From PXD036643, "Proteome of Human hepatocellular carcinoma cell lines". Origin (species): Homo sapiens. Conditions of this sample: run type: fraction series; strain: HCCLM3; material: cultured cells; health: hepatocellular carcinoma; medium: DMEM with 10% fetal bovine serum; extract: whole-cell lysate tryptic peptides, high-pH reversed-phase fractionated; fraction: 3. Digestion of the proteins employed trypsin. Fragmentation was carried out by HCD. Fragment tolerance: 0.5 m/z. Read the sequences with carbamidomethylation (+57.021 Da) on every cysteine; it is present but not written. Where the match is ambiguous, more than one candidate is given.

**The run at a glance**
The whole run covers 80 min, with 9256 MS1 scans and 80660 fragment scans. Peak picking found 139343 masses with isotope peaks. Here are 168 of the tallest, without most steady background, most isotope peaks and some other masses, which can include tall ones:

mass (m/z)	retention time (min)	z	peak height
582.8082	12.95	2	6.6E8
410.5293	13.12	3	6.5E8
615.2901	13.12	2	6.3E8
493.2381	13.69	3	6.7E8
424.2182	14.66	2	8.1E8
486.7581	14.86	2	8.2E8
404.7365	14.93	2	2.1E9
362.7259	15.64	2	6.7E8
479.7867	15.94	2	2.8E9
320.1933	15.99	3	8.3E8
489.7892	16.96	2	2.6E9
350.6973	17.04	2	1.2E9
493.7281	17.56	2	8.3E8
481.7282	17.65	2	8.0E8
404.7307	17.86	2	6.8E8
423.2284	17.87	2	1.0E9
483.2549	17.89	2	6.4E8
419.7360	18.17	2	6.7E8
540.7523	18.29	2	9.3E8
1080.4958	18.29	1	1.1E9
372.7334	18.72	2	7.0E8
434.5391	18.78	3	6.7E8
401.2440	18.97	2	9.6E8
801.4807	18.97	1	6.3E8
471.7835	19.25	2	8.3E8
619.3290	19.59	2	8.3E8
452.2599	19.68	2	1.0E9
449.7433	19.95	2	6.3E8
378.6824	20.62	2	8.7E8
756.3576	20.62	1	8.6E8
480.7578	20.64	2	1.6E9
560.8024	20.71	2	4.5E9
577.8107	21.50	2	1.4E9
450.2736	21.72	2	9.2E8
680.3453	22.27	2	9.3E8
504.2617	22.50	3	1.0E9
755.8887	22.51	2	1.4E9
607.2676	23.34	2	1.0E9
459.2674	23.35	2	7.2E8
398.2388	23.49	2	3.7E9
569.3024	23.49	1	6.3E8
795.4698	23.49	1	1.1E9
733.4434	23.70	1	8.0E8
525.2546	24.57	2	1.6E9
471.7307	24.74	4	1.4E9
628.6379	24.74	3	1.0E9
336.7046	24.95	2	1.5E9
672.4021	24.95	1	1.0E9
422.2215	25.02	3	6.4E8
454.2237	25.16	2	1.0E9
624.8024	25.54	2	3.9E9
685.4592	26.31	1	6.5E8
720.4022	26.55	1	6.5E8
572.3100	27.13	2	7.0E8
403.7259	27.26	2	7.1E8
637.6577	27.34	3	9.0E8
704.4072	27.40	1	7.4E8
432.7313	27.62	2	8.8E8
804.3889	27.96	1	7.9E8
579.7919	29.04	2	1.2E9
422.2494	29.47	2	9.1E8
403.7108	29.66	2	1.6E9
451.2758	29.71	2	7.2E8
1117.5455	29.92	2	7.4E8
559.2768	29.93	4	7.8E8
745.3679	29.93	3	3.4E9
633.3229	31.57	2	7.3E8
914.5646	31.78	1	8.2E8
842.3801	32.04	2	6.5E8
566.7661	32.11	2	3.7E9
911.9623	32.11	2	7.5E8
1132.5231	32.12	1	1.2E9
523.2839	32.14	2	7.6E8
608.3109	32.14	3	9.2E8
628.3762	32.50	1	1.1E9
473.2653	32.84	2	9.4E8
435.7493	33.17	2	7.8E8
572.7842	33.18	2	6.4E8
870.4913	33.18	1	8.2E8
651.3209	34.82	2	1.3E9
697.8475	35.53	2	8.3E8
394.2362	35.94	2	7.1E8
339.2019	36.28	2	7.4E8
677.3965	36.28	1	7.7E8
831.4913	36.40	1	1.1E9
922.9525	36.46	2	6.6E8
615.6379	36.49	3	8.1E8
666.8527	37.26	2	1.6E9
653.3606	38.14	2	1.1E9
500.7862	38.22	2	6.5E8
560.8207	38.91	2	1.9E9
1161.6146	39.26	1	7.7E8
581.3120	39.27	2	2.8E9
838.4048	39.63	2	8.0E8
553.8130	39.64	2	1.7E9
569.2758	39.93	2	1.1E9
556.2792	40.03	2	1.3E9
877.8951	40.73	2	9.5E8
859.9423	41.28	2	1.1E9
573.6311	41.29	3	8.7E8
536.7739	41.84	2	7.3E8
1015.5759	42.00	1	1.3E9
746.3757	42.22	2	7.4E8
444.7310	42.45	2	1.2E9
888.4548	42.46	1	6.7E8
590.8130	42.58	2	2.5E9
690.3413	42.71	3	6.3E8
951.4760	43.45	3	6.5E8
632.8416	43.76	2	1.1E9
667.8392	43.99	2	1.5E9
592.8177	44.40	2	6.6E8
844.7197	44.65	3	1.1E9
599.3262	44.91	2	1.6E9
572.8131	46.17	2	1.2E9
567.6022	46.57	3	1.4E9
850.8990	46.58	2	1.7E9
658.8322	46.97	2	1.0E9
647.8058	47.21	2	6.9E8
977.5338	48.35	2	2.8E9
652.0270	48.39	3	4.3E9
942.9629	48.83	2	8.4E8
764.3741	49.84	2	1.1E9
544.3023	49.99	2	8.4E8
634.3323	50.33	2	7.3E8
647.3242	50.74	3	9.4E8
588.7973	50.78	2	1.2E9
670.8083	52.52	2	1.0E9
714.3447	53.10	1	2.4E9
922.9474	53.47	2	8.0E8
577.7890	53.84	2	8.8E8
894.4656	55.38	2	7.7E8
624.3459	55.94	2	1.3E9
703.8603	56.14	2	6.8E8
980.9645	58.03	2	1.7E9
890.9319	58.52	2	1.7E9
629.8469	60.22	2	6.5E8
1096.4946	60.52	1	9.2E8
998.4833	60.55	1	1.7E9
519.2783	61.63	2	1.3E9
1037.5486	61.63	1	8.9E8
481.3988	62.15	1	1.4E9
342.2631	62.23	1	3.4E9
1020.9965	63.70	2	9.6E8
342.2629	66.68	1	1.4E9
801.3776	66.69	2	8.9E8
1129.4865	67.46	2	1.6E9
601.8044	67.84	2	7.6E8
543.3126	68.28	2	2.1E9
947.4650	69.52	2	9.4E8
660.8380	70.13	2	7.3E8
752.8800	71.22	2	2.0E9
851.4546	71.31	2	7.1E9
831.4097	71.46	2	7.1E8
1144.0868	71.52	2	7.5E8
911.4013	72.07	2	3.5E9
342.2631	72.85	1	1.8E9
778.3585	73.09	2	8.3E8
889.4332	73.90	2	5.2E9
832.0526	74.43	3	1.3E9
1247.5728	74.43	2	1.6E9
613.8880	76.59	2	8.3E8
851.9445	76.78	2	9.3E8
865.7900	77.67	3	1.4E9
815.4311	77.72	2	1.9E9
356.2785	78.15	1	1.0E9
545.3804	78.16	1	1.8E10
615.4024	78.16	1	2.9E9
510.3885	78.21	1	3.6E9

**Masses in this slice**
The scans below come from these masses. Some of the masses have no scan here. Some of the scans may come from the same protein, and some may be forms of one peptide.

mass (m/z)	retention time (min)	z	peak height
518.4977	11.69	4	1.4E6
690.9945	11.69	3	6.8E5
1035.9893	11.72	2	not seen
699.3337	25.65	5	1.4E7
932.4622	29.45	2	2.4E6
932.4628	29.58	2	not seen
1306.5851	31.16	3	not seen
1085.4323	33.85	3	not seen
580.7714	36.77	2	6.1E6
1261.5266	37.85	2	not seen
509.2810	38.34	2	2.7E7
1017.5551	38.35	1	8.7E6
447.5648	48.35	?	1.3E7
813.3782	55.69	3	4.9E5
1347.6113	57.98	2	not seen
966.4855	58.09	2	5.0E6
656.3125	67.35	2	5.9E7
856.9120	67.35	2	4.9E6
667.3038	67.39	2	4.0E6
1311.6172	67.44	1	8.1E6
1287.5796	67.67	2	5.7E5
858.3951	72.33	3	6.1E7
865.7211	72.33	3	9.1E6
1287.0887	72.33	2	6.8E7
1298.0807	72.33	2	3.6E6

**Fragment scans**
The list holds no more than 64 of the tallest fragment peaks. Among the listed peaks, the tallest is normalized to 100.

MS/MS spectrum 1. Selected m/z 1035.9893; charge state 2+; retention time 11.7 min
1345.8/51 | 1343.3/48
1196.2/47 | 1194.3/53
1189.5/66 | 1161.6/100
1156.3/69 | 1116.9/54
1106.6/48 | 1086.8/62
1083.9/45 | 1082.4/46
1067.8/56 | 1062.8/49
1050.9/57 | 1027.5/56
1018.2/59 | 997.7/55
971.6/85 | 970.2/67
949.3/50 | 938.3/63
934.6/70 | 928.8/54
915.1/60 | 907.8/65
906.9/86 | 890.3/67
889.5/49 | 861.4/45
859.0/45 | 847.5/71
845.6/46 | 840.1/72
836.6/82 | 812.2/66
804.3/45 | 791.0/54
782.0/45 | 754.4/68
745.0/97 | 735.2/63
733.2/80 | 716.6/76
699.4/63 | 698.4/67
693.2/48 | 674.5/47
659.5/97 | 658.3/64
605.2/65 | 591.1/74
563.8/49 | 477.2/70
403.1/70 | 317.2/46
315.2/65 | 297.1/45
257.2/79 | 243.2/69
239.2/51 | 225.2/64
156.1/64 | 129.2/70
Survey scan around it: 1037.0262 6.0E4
Best match: KQPHGGQQKPSYGSGYQSH
Certainty: very high, 99%
Marked peaks:
b2: 257.2
y5: 591.1
b6: 605.2
b7: 733.2
y7: 735.2
b8: 861.4
y10: 1082.4

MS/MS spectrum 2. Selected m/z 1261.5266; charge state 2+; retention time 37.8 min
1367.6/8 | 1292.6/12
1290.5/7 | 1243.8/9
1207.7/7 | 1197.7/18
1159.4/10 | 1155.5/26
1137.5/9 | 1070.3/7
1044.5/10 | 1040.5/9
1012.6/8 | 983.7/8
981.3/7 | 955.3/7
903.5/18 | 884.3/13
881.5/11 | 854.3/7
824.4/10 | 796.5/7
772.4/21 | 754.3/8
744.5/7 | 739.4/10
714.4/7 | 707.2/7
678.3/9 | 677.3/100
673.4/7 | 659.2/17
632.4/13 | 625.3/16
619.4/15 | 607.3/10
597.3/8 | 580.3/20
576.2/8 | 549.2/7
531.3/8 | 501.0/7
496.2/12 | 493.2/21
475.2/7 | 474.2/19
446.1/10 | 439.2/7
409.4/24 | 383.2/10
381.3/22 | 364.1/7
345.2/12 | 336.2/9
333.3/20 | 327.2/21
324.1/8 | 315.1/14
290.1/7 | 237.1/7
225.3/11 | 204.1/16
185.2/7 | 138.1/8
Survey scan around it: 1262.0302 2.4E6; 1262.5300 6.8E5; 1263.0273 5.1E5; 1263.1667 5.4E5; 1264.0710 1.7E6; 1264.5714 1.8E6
Best match: TAVHSEFMHDHADYGFPSCEGK
Certainty: very high, 99%
Marked peaks:
y2: 204.1
y3-H2O: 315.1
y3: 333.3
a4: 381.3
b4: 409.4
y4: 493.2
b5: 496.2
y5: 580.3
a6: 597.3
b6-H2O: 607.3
b6: 625.3
y6: 677.3
y6 13C: 678.3
a7: 744.5
b7-H2O: 754.3
b7: 772.4
y7: 824.4
y8: 881.5
b8: 903.5
a9: 1012.6
b9: 1040.5
y9: 1044.5
b10-H2O: 1137.5
b10: 1155.5
y10: 1159.4
b11: 1292.6
y12: 1367.6

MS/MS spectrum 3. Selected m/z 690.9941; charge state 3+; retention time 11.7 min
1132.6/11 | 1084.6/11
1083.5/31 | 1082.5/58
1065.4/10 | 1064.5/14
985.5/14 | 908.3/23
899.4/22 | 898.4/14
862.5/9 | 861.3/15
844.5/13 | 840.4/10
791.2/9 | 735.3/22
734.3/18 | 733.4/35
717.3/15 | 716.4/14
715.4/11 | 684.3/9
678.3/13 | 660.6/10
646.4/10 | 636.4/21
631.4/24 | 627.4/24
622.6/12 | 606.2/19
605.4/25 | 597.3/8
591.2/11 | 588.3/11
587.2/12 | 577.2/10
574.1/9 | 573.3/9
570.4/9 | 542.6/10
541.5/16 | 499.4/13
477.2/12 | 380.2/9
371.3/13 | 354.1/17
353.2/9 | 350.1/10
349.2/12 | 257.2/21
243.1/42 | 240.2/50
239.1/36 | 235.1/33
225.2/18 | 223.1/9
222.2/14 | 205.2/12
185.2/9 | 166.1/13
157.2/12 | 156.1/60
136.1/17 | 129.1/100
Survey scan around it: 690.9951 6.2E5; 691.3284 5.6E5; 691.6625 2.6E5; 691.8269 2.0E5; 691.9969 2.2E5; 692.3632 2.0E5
Same neutral mass as scan 1, in a different charge state and at about the same time. Recurring here: that scan's b2, b6, b7, y5, y7 and y10.
Best match: KQPHGGQQKPSYGSGYQSH
Certainty: very high, 99%
Marked peaks:
b2 2+: 129.1
immonium Y: 136.1
y1: 156.1
b2-H2O: 239.1
y2: 243.1
b2: 257.2
b3 or y3-NH3: 354.1
y3: 371.3
y16 3+ or y5-H2O: 573.3
b11 2+ or b6-H2O: 587.2
y5: 591.2
b6: 605.4
y6: 678.3
b7-H2O: 715.4
b7-NH3: 716.4
y7-H2O: 717.3
b7: 733.4
b7 13C: 734.3
y7: 735.3
y15 2+: 791.2
y8: 898.4
y9: 985.5
y10-H2O: 1064.5
y10-H2O 13C: 1065.4
y10: 1082.5
y10 13C: 1083.5

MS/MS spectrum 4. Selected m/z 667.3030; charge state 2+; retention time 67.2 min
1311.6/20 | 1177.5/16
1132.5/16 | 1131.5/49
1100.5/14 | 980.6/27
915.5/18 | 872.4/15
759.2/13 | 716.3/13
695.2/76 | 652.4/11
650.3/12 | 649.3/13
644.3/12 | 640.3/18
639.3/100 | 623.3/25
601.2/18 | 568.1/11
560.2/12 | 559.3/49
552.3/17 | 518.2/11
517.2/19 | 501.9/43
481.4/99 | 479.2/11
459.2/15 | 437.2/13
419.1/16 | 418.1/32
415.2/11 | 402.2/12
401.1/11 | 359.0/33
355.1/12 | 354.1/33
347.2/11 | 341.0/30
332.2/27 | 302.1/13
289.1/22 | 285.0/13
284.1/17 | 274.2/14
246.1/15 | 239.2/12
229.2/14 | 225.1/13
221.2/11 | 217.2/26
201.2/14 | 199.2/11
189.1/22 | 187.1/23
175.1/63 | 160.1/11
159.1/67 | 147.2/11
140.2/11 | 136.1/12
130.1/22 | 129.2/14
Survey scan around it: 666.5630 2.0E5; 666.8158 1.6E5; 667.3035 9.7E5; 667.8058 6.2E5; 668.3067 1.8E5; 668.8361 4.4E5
Best match: SEDLLDYGPFR with a sodium ion in place of a proton (+21.982 Da) (unlocalised)
Certainty: high, 90%
Marked peaks:
immonium Y: 136.1
y1: 175.1
a2: 189.1
b2: 217.2
b3: 354.1
b3 13C: 355.1
y3-NH3: 402.2
y4-NH3: 459.2
y9 2+: 559.3
y5: 639.3
y5 13C: 640.3
b6: 695.2
b8: 915.5
y8: 980.6

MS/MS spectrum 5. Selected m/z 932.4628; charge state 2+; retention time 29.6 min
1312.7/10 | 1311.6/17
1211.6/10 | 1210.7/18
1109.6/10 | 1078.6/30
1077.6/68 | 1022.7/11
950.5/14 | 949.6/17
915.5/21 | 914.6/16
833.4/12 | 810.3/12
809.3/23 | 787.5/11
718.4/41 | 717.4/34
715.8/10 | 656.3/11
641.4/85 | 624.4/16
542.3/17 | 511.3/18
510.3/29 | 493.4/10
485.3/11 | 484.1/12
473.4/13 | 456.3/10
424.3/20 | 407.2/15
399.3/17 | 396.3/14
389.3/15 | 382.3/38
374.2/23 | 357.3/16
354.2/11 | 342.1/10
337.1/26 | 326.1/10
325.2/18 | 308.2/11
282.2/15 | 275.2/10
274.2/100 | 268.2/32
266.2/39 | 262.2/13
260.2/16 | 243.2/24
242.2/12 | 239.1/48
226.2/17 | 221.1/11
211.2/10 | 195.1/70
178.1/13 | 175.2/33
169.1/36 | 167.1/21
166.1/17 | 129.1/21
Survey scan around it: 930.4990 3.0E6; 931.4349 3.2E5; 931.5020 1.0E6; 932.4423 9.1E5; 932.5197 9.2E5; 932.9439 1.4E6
Best match: no confident match

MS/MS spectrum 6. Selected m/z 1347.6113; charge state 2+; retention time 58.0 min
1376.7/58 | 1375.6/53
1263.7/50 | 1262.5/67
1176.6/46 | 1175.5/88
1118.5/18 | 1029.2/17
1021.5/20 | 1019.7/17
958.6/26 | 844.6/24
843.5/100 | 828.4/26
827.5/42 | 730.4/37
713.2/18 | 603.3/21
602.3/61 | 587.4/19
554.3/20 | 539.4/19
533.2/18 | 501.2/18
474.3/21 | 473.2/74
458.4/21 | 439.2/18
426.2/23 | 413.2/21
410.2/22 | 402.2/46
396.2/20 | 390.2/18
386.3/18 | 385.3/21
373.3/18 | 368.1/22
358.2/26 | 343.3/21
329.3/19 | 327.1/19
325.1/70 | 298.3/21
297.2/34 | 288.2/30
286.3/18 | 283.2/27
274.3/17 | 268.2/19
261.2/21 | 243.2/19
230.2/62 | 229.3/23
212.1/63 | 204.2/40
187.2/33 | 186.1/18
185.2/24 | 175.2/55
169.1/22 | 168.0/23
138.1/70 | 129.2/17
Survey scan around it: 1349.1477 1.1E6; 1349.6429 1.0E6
Best match: GATLAGTDLENCDLSGCDLQEANLR at M+1
Certainty: very high, 98%
Marked peaks:
b2: 129.2
y1: 175.2
b3-H2O: 212.1
b3: 230.2
y2: 288.2
b4-H2O: 325.1
b4: 343.3
y3-NH3: 385.3
b5-H2O: 396.2
y3: 402.2
y4: 473.2
y4 13C: 474.3
b7-H2O: 554.3
y5: 602.3
y5 13C: 603.3
y6: 730.4
y7: 843.5
y7 13C: 844.6
y8: 958.6
y9: 1118.5
y10: 1175.5
y10 13C: 1176.6
y11: 1262.5
y12: 1375.6

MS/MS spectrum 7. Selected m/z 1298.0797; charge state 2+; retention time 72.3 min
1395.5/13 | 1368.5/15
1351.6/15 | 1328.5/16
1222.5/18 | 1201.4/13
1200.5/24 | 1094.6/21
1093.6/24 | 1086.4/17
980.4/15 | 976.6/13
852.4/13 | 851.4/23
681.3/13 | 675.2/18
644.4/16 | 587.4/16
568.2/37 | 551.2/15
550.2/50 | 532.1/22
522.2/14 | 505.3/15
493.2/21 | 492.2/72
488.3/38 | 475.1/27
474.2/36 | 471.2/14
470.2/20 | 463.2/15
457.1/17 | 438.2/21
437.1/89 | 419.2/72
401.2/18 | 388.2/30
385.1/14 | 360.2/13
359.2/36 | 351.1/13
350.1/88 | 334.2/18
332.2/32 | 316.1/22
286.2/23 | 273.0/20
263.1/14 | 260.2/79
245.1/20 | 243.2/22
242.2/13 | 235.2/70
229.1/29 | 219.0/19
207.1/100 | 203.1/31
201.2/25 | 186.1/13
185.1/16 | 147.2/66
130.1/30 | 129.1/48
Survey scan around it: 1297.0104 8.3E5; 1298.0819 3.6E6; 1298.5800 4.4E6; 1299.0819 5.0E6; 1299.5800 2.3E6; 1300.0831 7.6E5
Best match: SFDSMISTNCTEELENAGVEVLK with a sodium ion in place of a proton (+21.982 Da) (unlocalised)
Certainty: high, 90%
Marked peaks:
y1-H2O: 129.1
y1: 147.2
a2: 207.1
b2: 235.2
y2-H2O: 242.2
y2-NH3: 243.2
y2: 260.2
b3-H2O: 332.2
b3: 350.1
b3 13C: 351.1
y3: 359.2
b4-H2O: 419.2
b4: 437.1
b4 13C: 438.2
y4-H2O: 470.2
y4: 488.3
b5-H2O: 550.2
b5-H2O 13C: 551.2
b5: 568.2
y5: 587.4
y6: 644.4
b6: 681.3
b8-H2O: 851.4
b8-H2O 13C: 852.4
y12: 1351.6
b12: 1395.5

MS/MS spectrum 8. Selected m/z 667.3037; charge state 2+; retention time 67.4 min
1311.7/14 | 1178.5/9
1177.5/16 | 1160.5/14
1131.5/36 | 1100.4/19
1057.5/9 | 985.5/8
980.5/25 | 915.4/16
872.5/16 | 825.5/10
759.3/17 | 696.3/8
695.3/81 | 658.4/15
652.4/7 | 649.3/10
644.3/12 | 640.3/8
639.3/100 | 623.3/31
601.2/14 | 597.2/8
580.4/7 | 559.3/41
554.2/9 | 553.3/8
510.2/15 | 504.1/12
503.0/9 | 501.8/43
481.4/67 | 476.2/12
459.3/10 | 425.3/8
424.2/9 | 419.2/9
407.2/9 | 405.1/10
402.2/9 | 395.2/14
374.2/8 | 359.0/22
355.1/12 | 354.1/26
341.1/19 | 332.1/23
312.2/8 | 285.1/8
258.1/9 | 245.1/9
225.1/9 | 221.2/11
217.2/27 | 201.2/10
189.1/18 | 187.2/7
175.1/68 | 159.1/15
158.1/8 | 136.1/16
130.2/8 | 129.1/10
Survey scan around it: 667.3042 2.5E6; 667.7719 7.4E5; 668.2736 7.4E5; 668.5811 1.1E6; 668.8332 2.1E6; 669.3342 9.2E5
Best match: unknown

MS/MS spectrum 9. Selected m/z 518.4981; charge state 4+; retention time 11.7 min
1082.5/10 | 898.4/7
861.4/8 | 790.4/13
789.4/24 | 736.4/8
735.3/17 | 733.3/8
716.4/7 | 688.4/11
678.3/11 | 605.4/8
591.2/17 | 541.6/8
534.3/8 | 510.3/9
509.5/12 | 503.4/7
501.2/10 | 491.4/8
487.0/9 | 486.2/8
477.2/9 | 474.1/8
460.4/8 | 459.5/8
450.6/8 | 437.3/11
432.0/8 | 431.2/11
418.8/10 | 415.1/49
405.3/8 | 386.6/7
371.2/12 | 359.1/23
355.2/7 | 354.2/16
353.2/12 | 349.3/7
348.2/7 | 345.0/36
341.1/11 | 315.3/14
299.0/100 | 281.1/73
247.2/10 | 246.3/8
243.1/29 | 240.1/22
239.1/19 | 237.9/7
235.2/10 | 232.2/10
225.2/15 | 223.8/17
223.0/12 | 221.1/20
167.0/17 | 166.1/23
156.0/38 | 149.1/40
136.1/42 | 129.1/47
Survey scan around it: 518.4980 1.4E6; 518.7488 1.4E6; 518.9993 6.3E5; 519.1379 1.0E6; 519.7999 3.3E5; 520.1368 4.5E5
The same neutral mass as scan 1, at another charge and at about the same time. Shared peaks include scan 1's b6, b7, b8, y5, y7 and y10.
Best match: KQPHGGQQKPSYGSGYQSH
Certainty: very high, 99%
Marked peaks:
b2 2+: 129.1
immonium Y: 136.1
y1: 156.0
b2-H2O: 239.1
b2-NH3: 240.1
y2: 243.1
b4 2+: 246.3
b3: 354.2
y3: 371.2
b8 2+: 431.2
b9-H2O 2+: 486.2
b4: 491.4
y4: 534.3
y10 2+: 541.6
y5: 591.2
b6: 605.4
y6: 678.3
b13-H2O 2+: 688.4
b7-NH3: 716.4
b7: 733.3
y7: 735.3
y7 13C: 736.4
b8: 861.4
y8: 898.4
y10: 1082.5

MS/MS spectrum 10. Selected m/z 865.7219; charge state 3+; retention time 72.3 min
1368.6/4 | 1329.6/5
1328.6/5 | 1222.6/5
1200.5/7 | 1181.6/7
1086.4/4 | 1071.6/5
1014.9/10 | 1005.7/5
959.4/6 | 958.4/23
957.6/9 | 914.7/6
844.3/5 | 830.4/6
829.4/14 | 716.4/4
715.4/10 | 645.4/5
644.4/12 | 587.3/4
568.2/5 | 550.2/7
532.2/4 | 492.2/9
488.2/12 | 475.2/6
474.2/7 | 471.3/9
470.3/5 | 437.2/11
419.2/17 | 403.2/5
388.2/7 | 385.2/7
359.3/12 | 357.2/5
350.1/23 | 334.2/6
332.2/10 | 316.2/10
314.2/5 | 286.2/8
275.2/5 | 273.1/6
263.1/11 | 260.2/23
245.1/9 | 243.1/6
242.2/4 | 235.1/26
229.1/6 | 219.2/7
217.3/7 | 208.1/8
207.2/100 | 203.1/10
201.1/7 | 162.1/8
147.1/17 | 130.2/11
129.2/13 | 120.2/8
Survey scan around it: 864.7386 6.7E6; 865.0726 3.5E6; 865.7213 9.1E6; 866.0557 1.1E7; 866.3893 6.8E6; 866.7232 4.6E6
The same neutral mass as scan 7, at another charge and at about the same time. Recurring here: that scan's b4, b5, y1, y2, y3, y4, y5 and y6.
Best match: SFDSMISTNCTEELENAGVEVLK + a sodium ion in place of a proton (+21.982 Da) (site open)
Certainty: high, 90%
Marked peaks:
immonium F: 120.2
y1-H2O: 129.2
y1: 147.1
a2: 207.2
b2: 235.1
y2-H2O: 242.2
y2-NH3: 243.1
y4 2+: 245.1
y2: 260.2
b3: 350.1
y3: 359.3
b4-H2O: 419.2
b4: 437.2
y4-H2O: 470.3
y4-NH3: 471.3
y4: 488.2
b9 2+: 492.2
b5-H2O: 550.2
b5: 568.2
y5: 587.3
y6: 644.4
y6 13C: 645.4
y7: 715.4
y7 13C: 716.4
y8: 829.4
y8 13C: 830.4
y9 or y17 2+: 958.4
y18 2+: 1014.9
y10: 1071.6
y11: 1200.5

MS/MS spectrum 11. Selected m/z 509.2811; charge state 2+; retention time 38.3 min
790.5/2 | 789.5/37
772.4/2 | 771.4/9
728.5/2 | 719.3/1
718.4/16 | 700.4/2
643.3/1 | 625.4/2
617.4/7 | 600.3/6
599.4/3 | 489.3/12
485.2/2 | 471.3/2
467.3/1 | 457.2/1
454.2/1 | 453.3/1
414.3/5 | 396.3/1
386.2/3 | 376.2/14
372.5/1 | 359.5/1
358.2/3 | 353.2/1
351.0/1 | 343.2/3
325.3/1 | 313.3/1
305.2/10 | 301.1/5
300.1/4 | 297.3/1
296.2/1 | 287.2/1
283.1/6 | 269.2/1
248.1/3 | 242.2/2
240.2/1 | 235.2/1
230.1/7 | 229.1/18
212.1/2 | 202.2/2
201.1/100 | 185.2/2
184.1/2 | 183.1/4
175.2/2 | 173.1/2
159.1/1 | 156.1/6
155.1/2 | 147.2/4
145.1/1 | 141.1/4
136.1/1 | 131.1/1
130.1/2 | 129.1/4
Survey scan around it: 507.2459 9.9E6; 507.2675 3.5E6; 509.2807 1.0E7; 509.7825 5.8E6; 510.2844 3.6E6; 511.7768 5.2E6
Best match: DIATQLAGTK
Certainty: very high, 99%
Marked peaks:
y1-H2O: 129.1
y1: 147.2
a2: 201.1
b2: 229.1
y2: 248.1
b3-NH3: 283.1
b3: 300.1
y3: 305.2
y4-H2O: 358.2
y4: 376.2
y5-H2O: 471.3
y5: 489.3
y6-H2O: 599.4
y6-NH3: 600.3
y6: 617.4
y7: 718.4
y7 13C: 719.3
y8-H2O: 771.4
y8: 789.5
y8 13C: 790.5

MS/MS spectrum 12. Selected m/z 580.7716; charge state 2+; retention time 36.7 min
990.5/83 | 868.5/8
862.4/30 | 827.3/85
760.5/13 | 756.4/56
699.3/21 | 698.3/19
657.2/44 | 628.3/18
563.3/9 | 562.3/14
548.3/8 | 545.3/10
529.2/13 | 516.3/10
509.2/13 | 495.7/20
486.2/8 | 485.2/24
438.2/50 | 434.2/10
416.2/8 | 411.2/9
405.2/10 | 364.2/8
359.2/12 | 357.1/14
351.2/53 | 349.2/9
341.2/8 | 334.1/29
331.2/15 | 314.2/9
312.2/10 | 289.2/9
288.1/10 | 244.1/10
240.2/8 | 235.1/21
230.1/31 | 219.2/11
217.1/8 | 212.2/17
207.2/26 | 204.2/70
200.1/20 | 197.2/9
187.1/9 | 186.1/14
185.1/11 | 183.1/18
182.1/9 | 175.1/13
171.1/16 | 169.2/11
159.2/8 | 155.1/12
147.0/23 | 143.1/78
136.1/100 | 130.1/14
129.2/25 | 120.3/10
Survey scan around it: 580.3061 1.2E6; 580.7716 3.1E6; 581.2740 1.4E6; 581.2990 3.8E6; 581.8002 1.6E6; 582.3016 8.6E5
Best match: GIYAVGDVCGK plus a sodium ion in place of a proton (+21.982 Da), site not determined
Certainty: high, 90%
Marked peaks:
y1-H2O: 129.2
immonium Y: 136.1
a2: 143.1
y1: 147.0
b2: 171.1
y2-H2O: 186.1
y2: 204.2
b3: 334.1
y3: 364.2
b4: 405.2
y9 2+: 495.7
y6: 657.2
b7: 698.3
y7: 756.4
y8: 827.3
y9: 990.5

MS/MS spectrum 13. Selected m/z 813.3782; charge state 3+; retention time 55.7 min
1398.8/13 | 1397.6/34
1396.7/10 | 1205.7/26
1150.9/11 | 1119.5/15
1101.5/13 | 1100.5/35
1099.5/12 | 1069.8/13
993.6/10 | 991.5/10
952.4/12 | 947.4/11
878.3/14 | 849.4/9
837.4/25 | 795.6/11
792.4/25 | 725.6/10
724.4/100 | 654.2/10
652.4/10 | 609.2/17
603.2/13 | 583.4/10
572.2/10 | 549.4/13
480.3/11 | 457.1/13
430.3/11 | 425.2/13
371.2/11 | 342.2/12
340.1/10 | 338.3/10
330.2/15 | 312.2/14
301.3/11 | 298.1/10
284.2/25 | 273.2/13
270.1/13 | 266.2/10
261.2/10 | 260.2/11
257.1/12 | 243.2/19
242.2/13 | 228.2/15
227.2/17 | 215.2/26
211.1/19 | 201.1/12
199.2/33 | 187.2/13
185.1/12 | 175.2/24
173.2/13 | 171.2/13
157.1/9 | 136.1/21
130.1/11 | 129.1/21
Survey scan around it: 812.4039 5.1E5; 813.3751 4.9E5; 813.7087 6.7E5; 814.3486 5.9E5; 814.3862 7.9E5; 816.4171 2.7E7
Best match: RIPLEDIPEDDDECSAWLHK
Certainty: very high, 99%
Marked peaks:
a1 or y1-H2O: 129.1
y3 2+: 199.2
a2: 242.2
y2-H2O: 266.2
b2: 270.1
y2: 284.2
y6 2+: 371.2
b4: 480.3
y4: 583.4
b5: 609.2
y5: 654.2
b6: 724.4
b6 13C: 725.6
b7: 837.4

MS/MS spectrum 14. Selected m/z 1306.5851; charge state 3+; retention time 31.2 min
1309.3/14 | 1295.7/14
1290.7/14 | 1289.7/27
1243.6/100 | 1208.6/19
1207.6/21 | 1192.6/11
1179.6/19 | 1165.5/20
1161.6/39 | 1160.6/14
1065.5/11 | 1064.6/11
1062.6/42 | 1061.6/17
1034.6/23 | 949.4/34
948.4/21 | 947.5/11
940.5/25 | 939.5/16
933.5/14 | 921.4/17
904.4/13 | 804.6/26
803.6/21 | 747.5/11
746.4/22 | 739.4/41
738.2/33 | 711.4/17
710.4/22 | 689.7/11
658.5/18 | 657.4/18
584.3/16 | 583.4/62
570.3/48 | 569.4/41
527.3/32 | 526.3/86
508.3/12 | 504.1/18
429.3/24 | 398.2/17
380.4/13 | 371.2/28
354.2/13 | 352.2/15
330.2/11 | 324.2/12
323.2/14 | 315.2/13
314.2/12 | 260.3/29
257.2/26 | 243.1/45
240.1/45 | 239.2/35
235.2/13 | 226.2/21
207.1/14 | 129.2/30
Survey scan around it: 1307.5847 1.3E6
Best match: GGQQKPSYGSGYQSHQGQQQSYNQSPYSNYGPPQGK
Certainty: high, 90%
Marked peaks:
y1-H2O: 129.2
b3-NH3: 226.2
b3: 243.1
y3-H2O: 314.2
y3-NH3: 315.2
b4-NH3: 354.2
b4: 371.2
y4: 429.3
y5-H2O: 508.3
y5: 526.3
y5 13C: 527.3
y6: 583.4
y6 13C: 584.3
y7: 746.4
y7 13C: 747.5
y9: 947.5
b12-H2O: 1192.6
y11: 1207.6
y11 13C: 1208.6

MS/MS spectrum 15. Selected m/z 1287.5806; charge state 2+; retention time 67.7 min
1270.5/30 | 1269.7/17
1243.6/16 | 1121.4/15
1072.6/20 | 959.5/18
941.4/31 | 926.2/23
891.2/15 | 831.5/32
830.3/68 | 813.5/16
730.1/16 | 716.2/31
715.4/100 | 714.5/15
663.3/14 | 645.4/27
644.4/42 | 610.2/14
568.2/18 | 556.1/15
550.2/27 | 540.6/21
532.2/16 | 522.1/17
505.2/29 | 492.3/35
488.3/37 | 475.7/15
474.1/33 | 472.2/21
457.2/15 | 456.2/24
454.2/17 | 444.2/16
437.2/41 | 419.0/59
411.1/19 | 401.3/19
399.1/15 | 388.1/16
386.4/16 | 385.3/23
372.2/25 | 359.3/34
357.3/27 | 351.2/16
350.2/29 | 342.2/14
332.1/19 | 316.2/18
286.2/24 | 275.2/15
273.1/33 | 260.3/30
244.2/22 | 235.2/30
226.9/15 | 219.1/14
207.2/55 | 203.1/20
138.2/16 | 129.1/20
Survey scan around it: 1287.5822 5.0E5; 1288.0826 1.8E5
Relative to scan 10, the neutral mass is about 21.00 Da lighter. Recurring here: that scan's b3, b4, b5, y2, y3, y4, y6 and y7.
Best match: SFDSMISTNCTEELEN[Deamidated]AGVEVLK
Certainty: very high, 98%
Marked peaks:
y1-H2O: 129.1
a2: 207.2
b2: 235.2
y2: 260.3
b3-H2O: 332.1
b3: 350.2
y3: 359.3
b4: 437.2
y4: 488.3
b5-H2O: 550.2
b5: 568.2
y6: 644.4
b6-H2O: 663.3
y7: 715.4
y7 13C: 716.2
y8-NH3: 813.5
y8: 830.3
y8 13C: 831.5
y9: 959.5
y10: 1072.6

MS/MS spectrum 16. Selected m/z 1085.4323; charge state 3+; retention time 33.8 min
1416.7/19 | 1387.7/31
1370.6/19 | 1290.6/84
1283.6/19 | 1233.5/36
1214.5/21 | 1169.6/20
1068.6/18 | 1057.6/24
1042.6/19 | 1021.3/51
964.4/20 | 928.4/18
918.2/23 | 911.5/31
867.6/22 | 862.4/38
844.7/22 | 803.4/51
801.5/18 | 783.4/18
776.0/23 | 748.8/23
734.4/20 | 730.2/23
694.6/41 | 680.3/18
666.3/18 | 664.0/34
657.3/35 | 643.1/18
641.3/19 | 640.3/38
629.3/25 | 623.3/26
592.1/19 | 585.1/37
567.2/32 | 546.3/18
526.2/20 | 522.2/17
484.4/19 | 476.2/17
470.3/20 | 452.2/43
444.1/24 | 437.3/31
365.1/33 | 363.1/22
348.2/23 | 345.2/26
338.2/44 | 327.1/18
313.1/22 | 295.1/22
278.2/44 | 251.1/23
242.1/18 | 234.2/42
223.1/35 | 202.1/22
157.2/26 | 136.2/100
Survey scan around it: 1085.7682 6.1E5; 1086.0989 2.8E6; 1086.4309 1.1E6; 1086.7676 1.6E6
Best match: GYNHGQGSYSYSN[Deamidated]SYNSPGGGGGSDYNYESK
Certainty: moderate, 70%
Competing matches: GYNHGQGSYSYSNSYN[Deamidated]SPGGGGGSDYNYESK [very low, 20%]
The peaks do not settle the modification site.
Marked peaks, taking the likeliest candidate:
immonium Y: 136.2
y2: 234.2
y3-H2O: 345.2
y3: 363.1
y4 or b10 2+: 526.2
y5: 640.3
y5 13C: 641.3
b6: 657.3
y14 2+: 694.6
b8-H2O: 783.4
b8: 801.5
y6: 803.4
y17-H2O 2+: 867.6
b9: 964.4
y20 2+: 1021.3
b21 2+: 1068.6
b11: 1214.5
y12: 1233.5
b12-H2O: 1283.6
y13: 1290.6
y14-NH3: 1370.6
y14: 1387.7
b13: 1416.7

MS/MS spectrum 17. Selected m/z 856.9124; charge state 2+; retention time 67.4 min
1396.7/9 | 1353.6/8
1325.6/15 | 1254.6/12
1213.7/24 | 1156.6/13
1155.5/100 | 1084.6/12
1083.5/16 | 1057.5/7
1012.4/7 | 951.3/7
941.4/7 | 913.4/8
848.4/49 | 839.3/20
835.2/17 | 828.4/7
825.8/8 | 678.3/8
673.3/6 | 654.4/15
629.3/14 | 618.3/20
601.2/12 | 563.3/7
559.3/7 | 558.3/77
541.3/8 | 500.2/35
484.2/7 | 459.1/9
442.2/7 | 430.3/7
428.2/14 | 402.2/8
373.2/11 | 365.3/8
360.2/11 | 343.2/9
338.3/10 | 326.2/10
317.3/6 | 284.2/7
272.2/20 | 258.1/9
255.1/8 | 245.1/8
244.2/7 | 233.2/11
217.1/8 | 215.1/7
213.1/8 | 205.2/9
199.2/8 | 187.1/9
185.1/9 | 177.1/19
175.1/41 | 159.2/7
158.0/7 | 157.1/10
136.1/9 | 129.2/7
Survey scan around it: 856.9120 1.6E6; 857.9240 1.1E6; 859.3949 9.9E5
Best match: GFGTDEQAIVDVVANR plus a sodium ion in place of a proton (+21.982 Da), site not determined
Certainty: high, 90%
Marked peaks:
y1-H2O: 157.1
y1: 175.1
a2: 177.1
b2-H2O: 187.1
b2: 205.2
b3-H2O: 244.2
b3-NH3: 245.1
y2-NH3: 272.2
y3-NH3: 343.2
y3: 360.2
y4-NH3: 442.2
y4: 459.1
b5: 500.2
y5-NH3: 541.3
y5: 558.3
y5 13C: 559.3
a6: 601.2
b6: 629.3
y6: 673.3
precursor-H2O 2+: 848.4
a9: 913.4
b9: 941.4
a10: 1012.4
y10: 1084.6
b11: 1155.5
b11 13C: 1156.6
y11: 1213.7
b12: 1254.6
a13: 1325.6
b13: 1353.6

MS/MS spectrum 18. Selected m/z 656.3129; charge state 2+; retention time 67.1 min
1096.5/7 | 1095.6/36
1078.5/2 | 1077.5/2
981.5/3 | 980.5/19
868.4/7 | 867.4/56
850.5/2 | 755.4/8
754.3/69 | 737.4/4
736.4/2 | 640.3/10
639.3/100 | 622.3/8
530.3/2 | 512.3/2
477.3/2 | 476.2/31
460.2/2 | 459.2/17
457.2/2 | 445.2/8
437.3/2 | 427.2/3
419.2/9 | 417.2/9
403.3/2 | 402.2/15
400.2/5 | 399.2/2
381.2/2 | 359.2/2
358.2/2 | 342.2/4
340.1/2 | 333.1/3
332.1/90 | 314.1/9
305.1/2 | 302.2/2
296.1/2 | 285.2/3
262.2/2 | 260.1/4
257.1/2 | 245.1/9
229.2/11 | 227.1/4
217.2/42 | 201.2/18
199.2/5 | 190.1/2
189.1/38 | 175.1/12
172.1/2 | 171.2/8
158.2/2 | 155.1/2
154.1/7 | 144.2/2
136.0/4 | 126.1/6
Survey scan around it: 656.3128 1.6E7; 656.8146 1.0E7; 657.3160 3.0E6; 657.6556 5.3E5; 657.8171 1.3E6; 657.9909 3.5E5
Compared with scan 4, this peptide measures about 21.98 Da lighter. Recurring here: that scan's b2, y1, y5 and y8. Moved by the same mass: that scan's b3 to 332.1.
Best match: SEDLLDYGPFR
Certainty: very high, 99%
Marked peaks:
immonium Y: 136.0
y1-NH3: 158.2
y1: 175.1
a2: 189.1
b2-H2O: 199.2
b2: 217.2
y2-NH3: 305.1
b3-H2O: 314.1
b3: 332.1
y3-NH3: 402.2
y3-NH3 13C: 403.3
a4: 417.2
y3: 419.2
b4-H2O: 427.2
b4: 445.2
y4-NH3: 459.2
y4-NH3 13C: 460.2
y4: 476.2
y4 13C: 477.3
y5-NH3: 622.3
y5: 639.3
y5 13C: 640.3
y6-NH3: 737.4
y6: 754.3
y6 13C: 755.4
y7: 867.4
y7 13C: 868.4
y8: 980.5
y8 13C: 981.5
y9-H2O: 1077.5
y9-NH3: 1078.5
y9: 1095.6
y9 13C: 1096.5

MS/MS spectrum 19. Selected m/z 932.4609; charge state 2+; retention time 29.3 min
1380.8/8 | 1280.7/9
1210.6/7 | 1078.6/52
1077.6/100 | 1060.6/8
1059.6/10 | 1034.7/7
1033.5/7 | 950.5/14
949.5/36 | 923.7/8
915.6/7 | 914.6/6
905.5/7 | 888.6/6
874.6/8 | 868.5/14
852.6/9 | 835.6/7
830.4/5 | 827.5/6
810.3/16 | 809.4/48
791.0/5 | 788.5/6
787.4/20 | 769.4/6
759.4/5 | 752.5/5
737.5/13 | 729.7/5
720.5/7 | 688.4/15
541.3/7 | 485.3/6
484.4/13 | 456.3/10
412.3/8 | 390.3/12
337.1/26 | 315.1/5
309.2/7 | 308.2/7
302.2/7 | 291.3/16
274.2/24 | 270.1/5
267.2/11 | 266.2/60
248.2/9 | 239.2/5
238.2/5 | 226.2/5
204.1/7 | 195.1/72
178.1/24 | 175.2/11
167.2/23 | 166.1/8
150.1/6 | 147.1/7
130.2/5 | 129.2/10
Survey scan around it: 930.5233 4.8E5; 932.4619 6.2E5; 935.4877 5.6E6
Best match: GHAAFTSDPKPTIEVSGK plus a sodium ion in place of a proton (+21.982 Da), site not determined
Certainty: high, 90%
Marked peaks:
y1-H2O: 129.2
y1: 147.1
a2: 167.2
b2-NH3: 178.1
b2: 195.1
y2: 204.1
a3: 238.2
b3-H2O: 248.2
b3: 266.2
y3-NH3: 274.2
y3: 291.3
b4: 337.1
y4: 390.3
a5: 456.3
b5: 484.4
y5: 541.3
y7-H2O: 737.5
a8: 759.4
b8-H2O: 769.4
b8: 787.4
b8 13C: 788.5
y15-H2O 2+: 791.0
y8: 852.6
precursor-H2O 2+: 923.7
y10-H2O: 1059.6
y10: 1077.6
y10 13C: 1078.6
b12: 1210.6
y13: 1380.8

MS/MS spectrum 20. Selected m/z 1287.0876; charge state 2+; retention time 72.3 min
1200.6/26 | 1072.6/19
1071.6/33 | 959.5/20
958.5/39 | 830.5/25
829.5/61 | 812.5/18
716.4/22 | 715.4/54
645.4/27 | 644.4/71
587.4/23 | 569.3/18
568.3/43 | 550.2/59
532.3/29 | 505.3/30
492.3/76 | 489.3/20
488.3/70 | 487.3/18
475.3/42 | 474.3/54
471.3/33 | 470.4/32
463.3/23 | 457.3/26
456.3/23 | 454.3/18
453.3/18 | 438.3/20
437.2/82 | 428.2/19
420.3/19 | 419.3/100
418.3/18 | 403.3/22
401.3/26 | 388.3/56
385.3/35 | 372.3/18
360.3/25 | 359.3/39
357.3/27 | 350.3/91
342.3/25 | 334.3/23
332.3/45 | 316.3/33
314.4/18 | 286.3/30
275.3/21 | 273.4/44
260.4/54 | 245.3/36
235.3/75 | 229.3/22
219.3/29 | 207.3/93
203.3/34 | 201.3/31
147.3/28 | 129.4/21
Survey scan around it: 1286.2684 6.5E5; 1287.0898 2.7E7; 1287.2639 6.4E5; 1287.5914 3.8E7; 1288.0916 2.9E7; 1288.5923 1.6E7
Compared with scan 15, this peptide measures about 0.99 Da lighter. The peaks in common include that scan's b3, b4, b5, y2, y3, y4, y6 and y7.
Best match: SFDSMISTNCTEELENAGVEVLK
Certainty: very high, 99%
Marked peaks:
y2: 260.4
y3-NH3: 342.3
b3: 350.3
y3: 359.3
b4-H2O: 419.3
b4-H2O 13C: 420.3
b4: 437.2
b4 13C: 438.3
y4: 488.3
y4 13C: 489.3
b5-H2O: 550.2
b5: 568.3
b5 13C: 569.3
y5: 587.4
y6: 644.4
y6 13C: 645.4
y7: 715.4
y7 13C: 716.4
y8-NH3: 812.5
y8: 829.5
y8 13C: 830.5
y9: 958.5
y9 13C: 959.5
y10: 1071.6
y10 13C: 1072.6
y11: 1200.6

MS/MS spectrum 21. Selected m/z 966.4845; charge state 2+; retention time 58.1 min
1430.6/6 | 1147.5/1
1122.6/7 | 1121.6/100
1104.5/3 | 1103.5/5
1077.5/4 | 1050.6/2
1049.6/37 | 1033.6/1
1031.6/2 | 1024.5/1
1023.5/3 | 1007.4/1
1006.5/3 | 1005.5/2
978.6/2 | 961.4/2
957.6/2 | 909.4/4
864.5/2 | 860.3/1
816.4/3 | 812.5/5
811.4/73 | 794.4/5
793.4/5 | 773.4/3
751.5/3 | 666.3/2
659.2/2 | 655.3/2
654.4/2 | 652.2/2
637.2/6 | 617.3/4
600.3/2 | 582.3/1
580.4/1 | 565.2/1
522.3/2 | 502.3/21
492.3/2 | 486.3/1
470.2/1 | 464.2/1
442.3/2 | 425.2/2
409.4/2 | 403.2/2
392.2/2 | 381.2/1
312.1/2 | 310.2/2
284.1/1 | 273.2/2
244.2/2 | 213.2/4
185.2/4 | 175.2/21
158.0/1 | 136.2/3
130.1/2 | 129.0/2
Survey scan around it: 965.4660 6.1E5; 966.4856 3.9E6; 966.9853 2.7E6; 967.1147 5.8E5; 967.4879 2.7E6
Best match: VLAGETLSVNDPPDVLDR, carrying a sodium ion in place of a proton (+21.982 Da) at an undetermined site
Certainty: high, 90%
Marked peaks:
y1: 175.2
a2: 185.2
b2: 213.2
y2-NH3: 273.2
b5: 492.3
y4: 502.3
y5-NH3: 600.3
y5: 617.3
y7: 811.4
y7 13C: 812.5
y8-NH3: 909.4
precursor-H2O 2+: 957.6
b10: 1006.5
b10 13C: 1007.4
y9-NH3: 1023.5
y9-NH3 13C: 1024.5
b11-H2O: 1103.5
b11: 1121.6
b14: 1430.6

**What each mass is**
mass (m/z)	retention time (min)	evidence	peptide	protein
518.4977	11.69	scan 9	KQPHGGQQKPSYGSGYQSH	ILF3
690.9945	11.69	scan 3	KQPHGGQQKPSYGSGYQSH	ILF3
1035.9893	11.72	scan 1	KQPHGGQQKPSYGSGYQSH	ILF3
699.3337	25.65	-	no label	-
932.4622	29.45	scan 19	GHAAFTSDPKPTIEVSGK with a sodium ion in place of a proton (+21.982 Da) (unlocalised)	GSR
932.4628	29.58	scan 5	no label	-
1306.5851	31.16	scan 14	GGQQKPSYGSGYQSHQGQQQSYNQSPYSNYGPPQGK	ILF3
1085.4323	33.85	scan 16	GYNHGQGSYSYSN[Deamidated]SYNSPGGGGGSDYNYESK (site uncertain)	ILF3
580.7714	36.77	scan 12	GIYAVGDVCGK + a sodium ion in place of a proton (+21.982 Da) (site open)	GSR
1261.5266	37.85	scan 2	TAVHSEFMHDHADYGFPSCEGK	GSR
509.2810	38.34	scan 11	DIATQLAGTK	GSS
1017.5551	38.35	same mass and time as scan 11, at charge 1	DIATQLAGTK	GSS
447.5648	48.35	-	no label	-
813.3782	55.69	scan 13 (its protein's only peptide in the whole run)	RIPLEDIPEDDDECSAWLHK	AGPAT4 (rests on one peptide)
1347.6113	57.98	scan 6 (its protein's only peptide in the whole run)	GATLAGTDLENCDLSGCDLQEANLR at M+1	KCTD9 (rests on one peptide)
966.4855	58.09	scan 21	VLAGETLSVNDPPDVLDR and a sodium ion in place of a proton (+21.982 Da), position not fixed by the fragments	ILF3
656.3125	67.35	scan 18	SEDLLDYGPFR	RPN1
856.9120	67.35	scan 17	GFGTDEQAIVDVVANR, carrying a sodium ion in place of a proton (+21.982 Da) at an undetermined site	ANXA7
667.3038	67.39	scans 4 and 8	SEDLLDYGPFR plus a sodium ion in place of a proton (+21.982 Da), site not determined	RPN1
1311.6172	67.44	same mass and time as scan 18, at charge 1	SEDLLDYGPFR	RPN1
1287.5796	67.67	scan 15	SFDSMISTNCTEELEN[Deamidated]AGVEVLK	GSR
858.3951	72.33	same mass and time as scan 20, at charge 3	SFDSMISTNCTEELENAGVEVLK	GSR
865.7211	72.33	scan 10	SFDSMISTNCTEELENAGVEVLK with a sodium ion in place of a proton (+21.982 Da); the site is not settled	GSR
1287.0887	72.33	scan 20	SFDSMISTNCTEELENAGVEVLK	GSR
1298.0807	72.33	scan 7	SFDSMISTNCTEELENAGVEVLK with a sodium ion in place of a proton (+21.982 Da) (unlocalised)	GSR

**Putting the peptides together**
- Scans 1, 3, 9, 14, 16 and 21: 4 peptides of Interleukin enhancer-binding factor 3 (ILF3, Q12906). These scans cover residues 183-200, 734-773 and 776-806 of its 894 residues.
- Scans 2, 7, 10, 12, 15, 19 and 20: 4 peptides of Glutathione reductase, mitochondrial (GSR, P00390). These scans cover residues 116-137, 172-189, 269-291 and 369-379 of its 522 residues.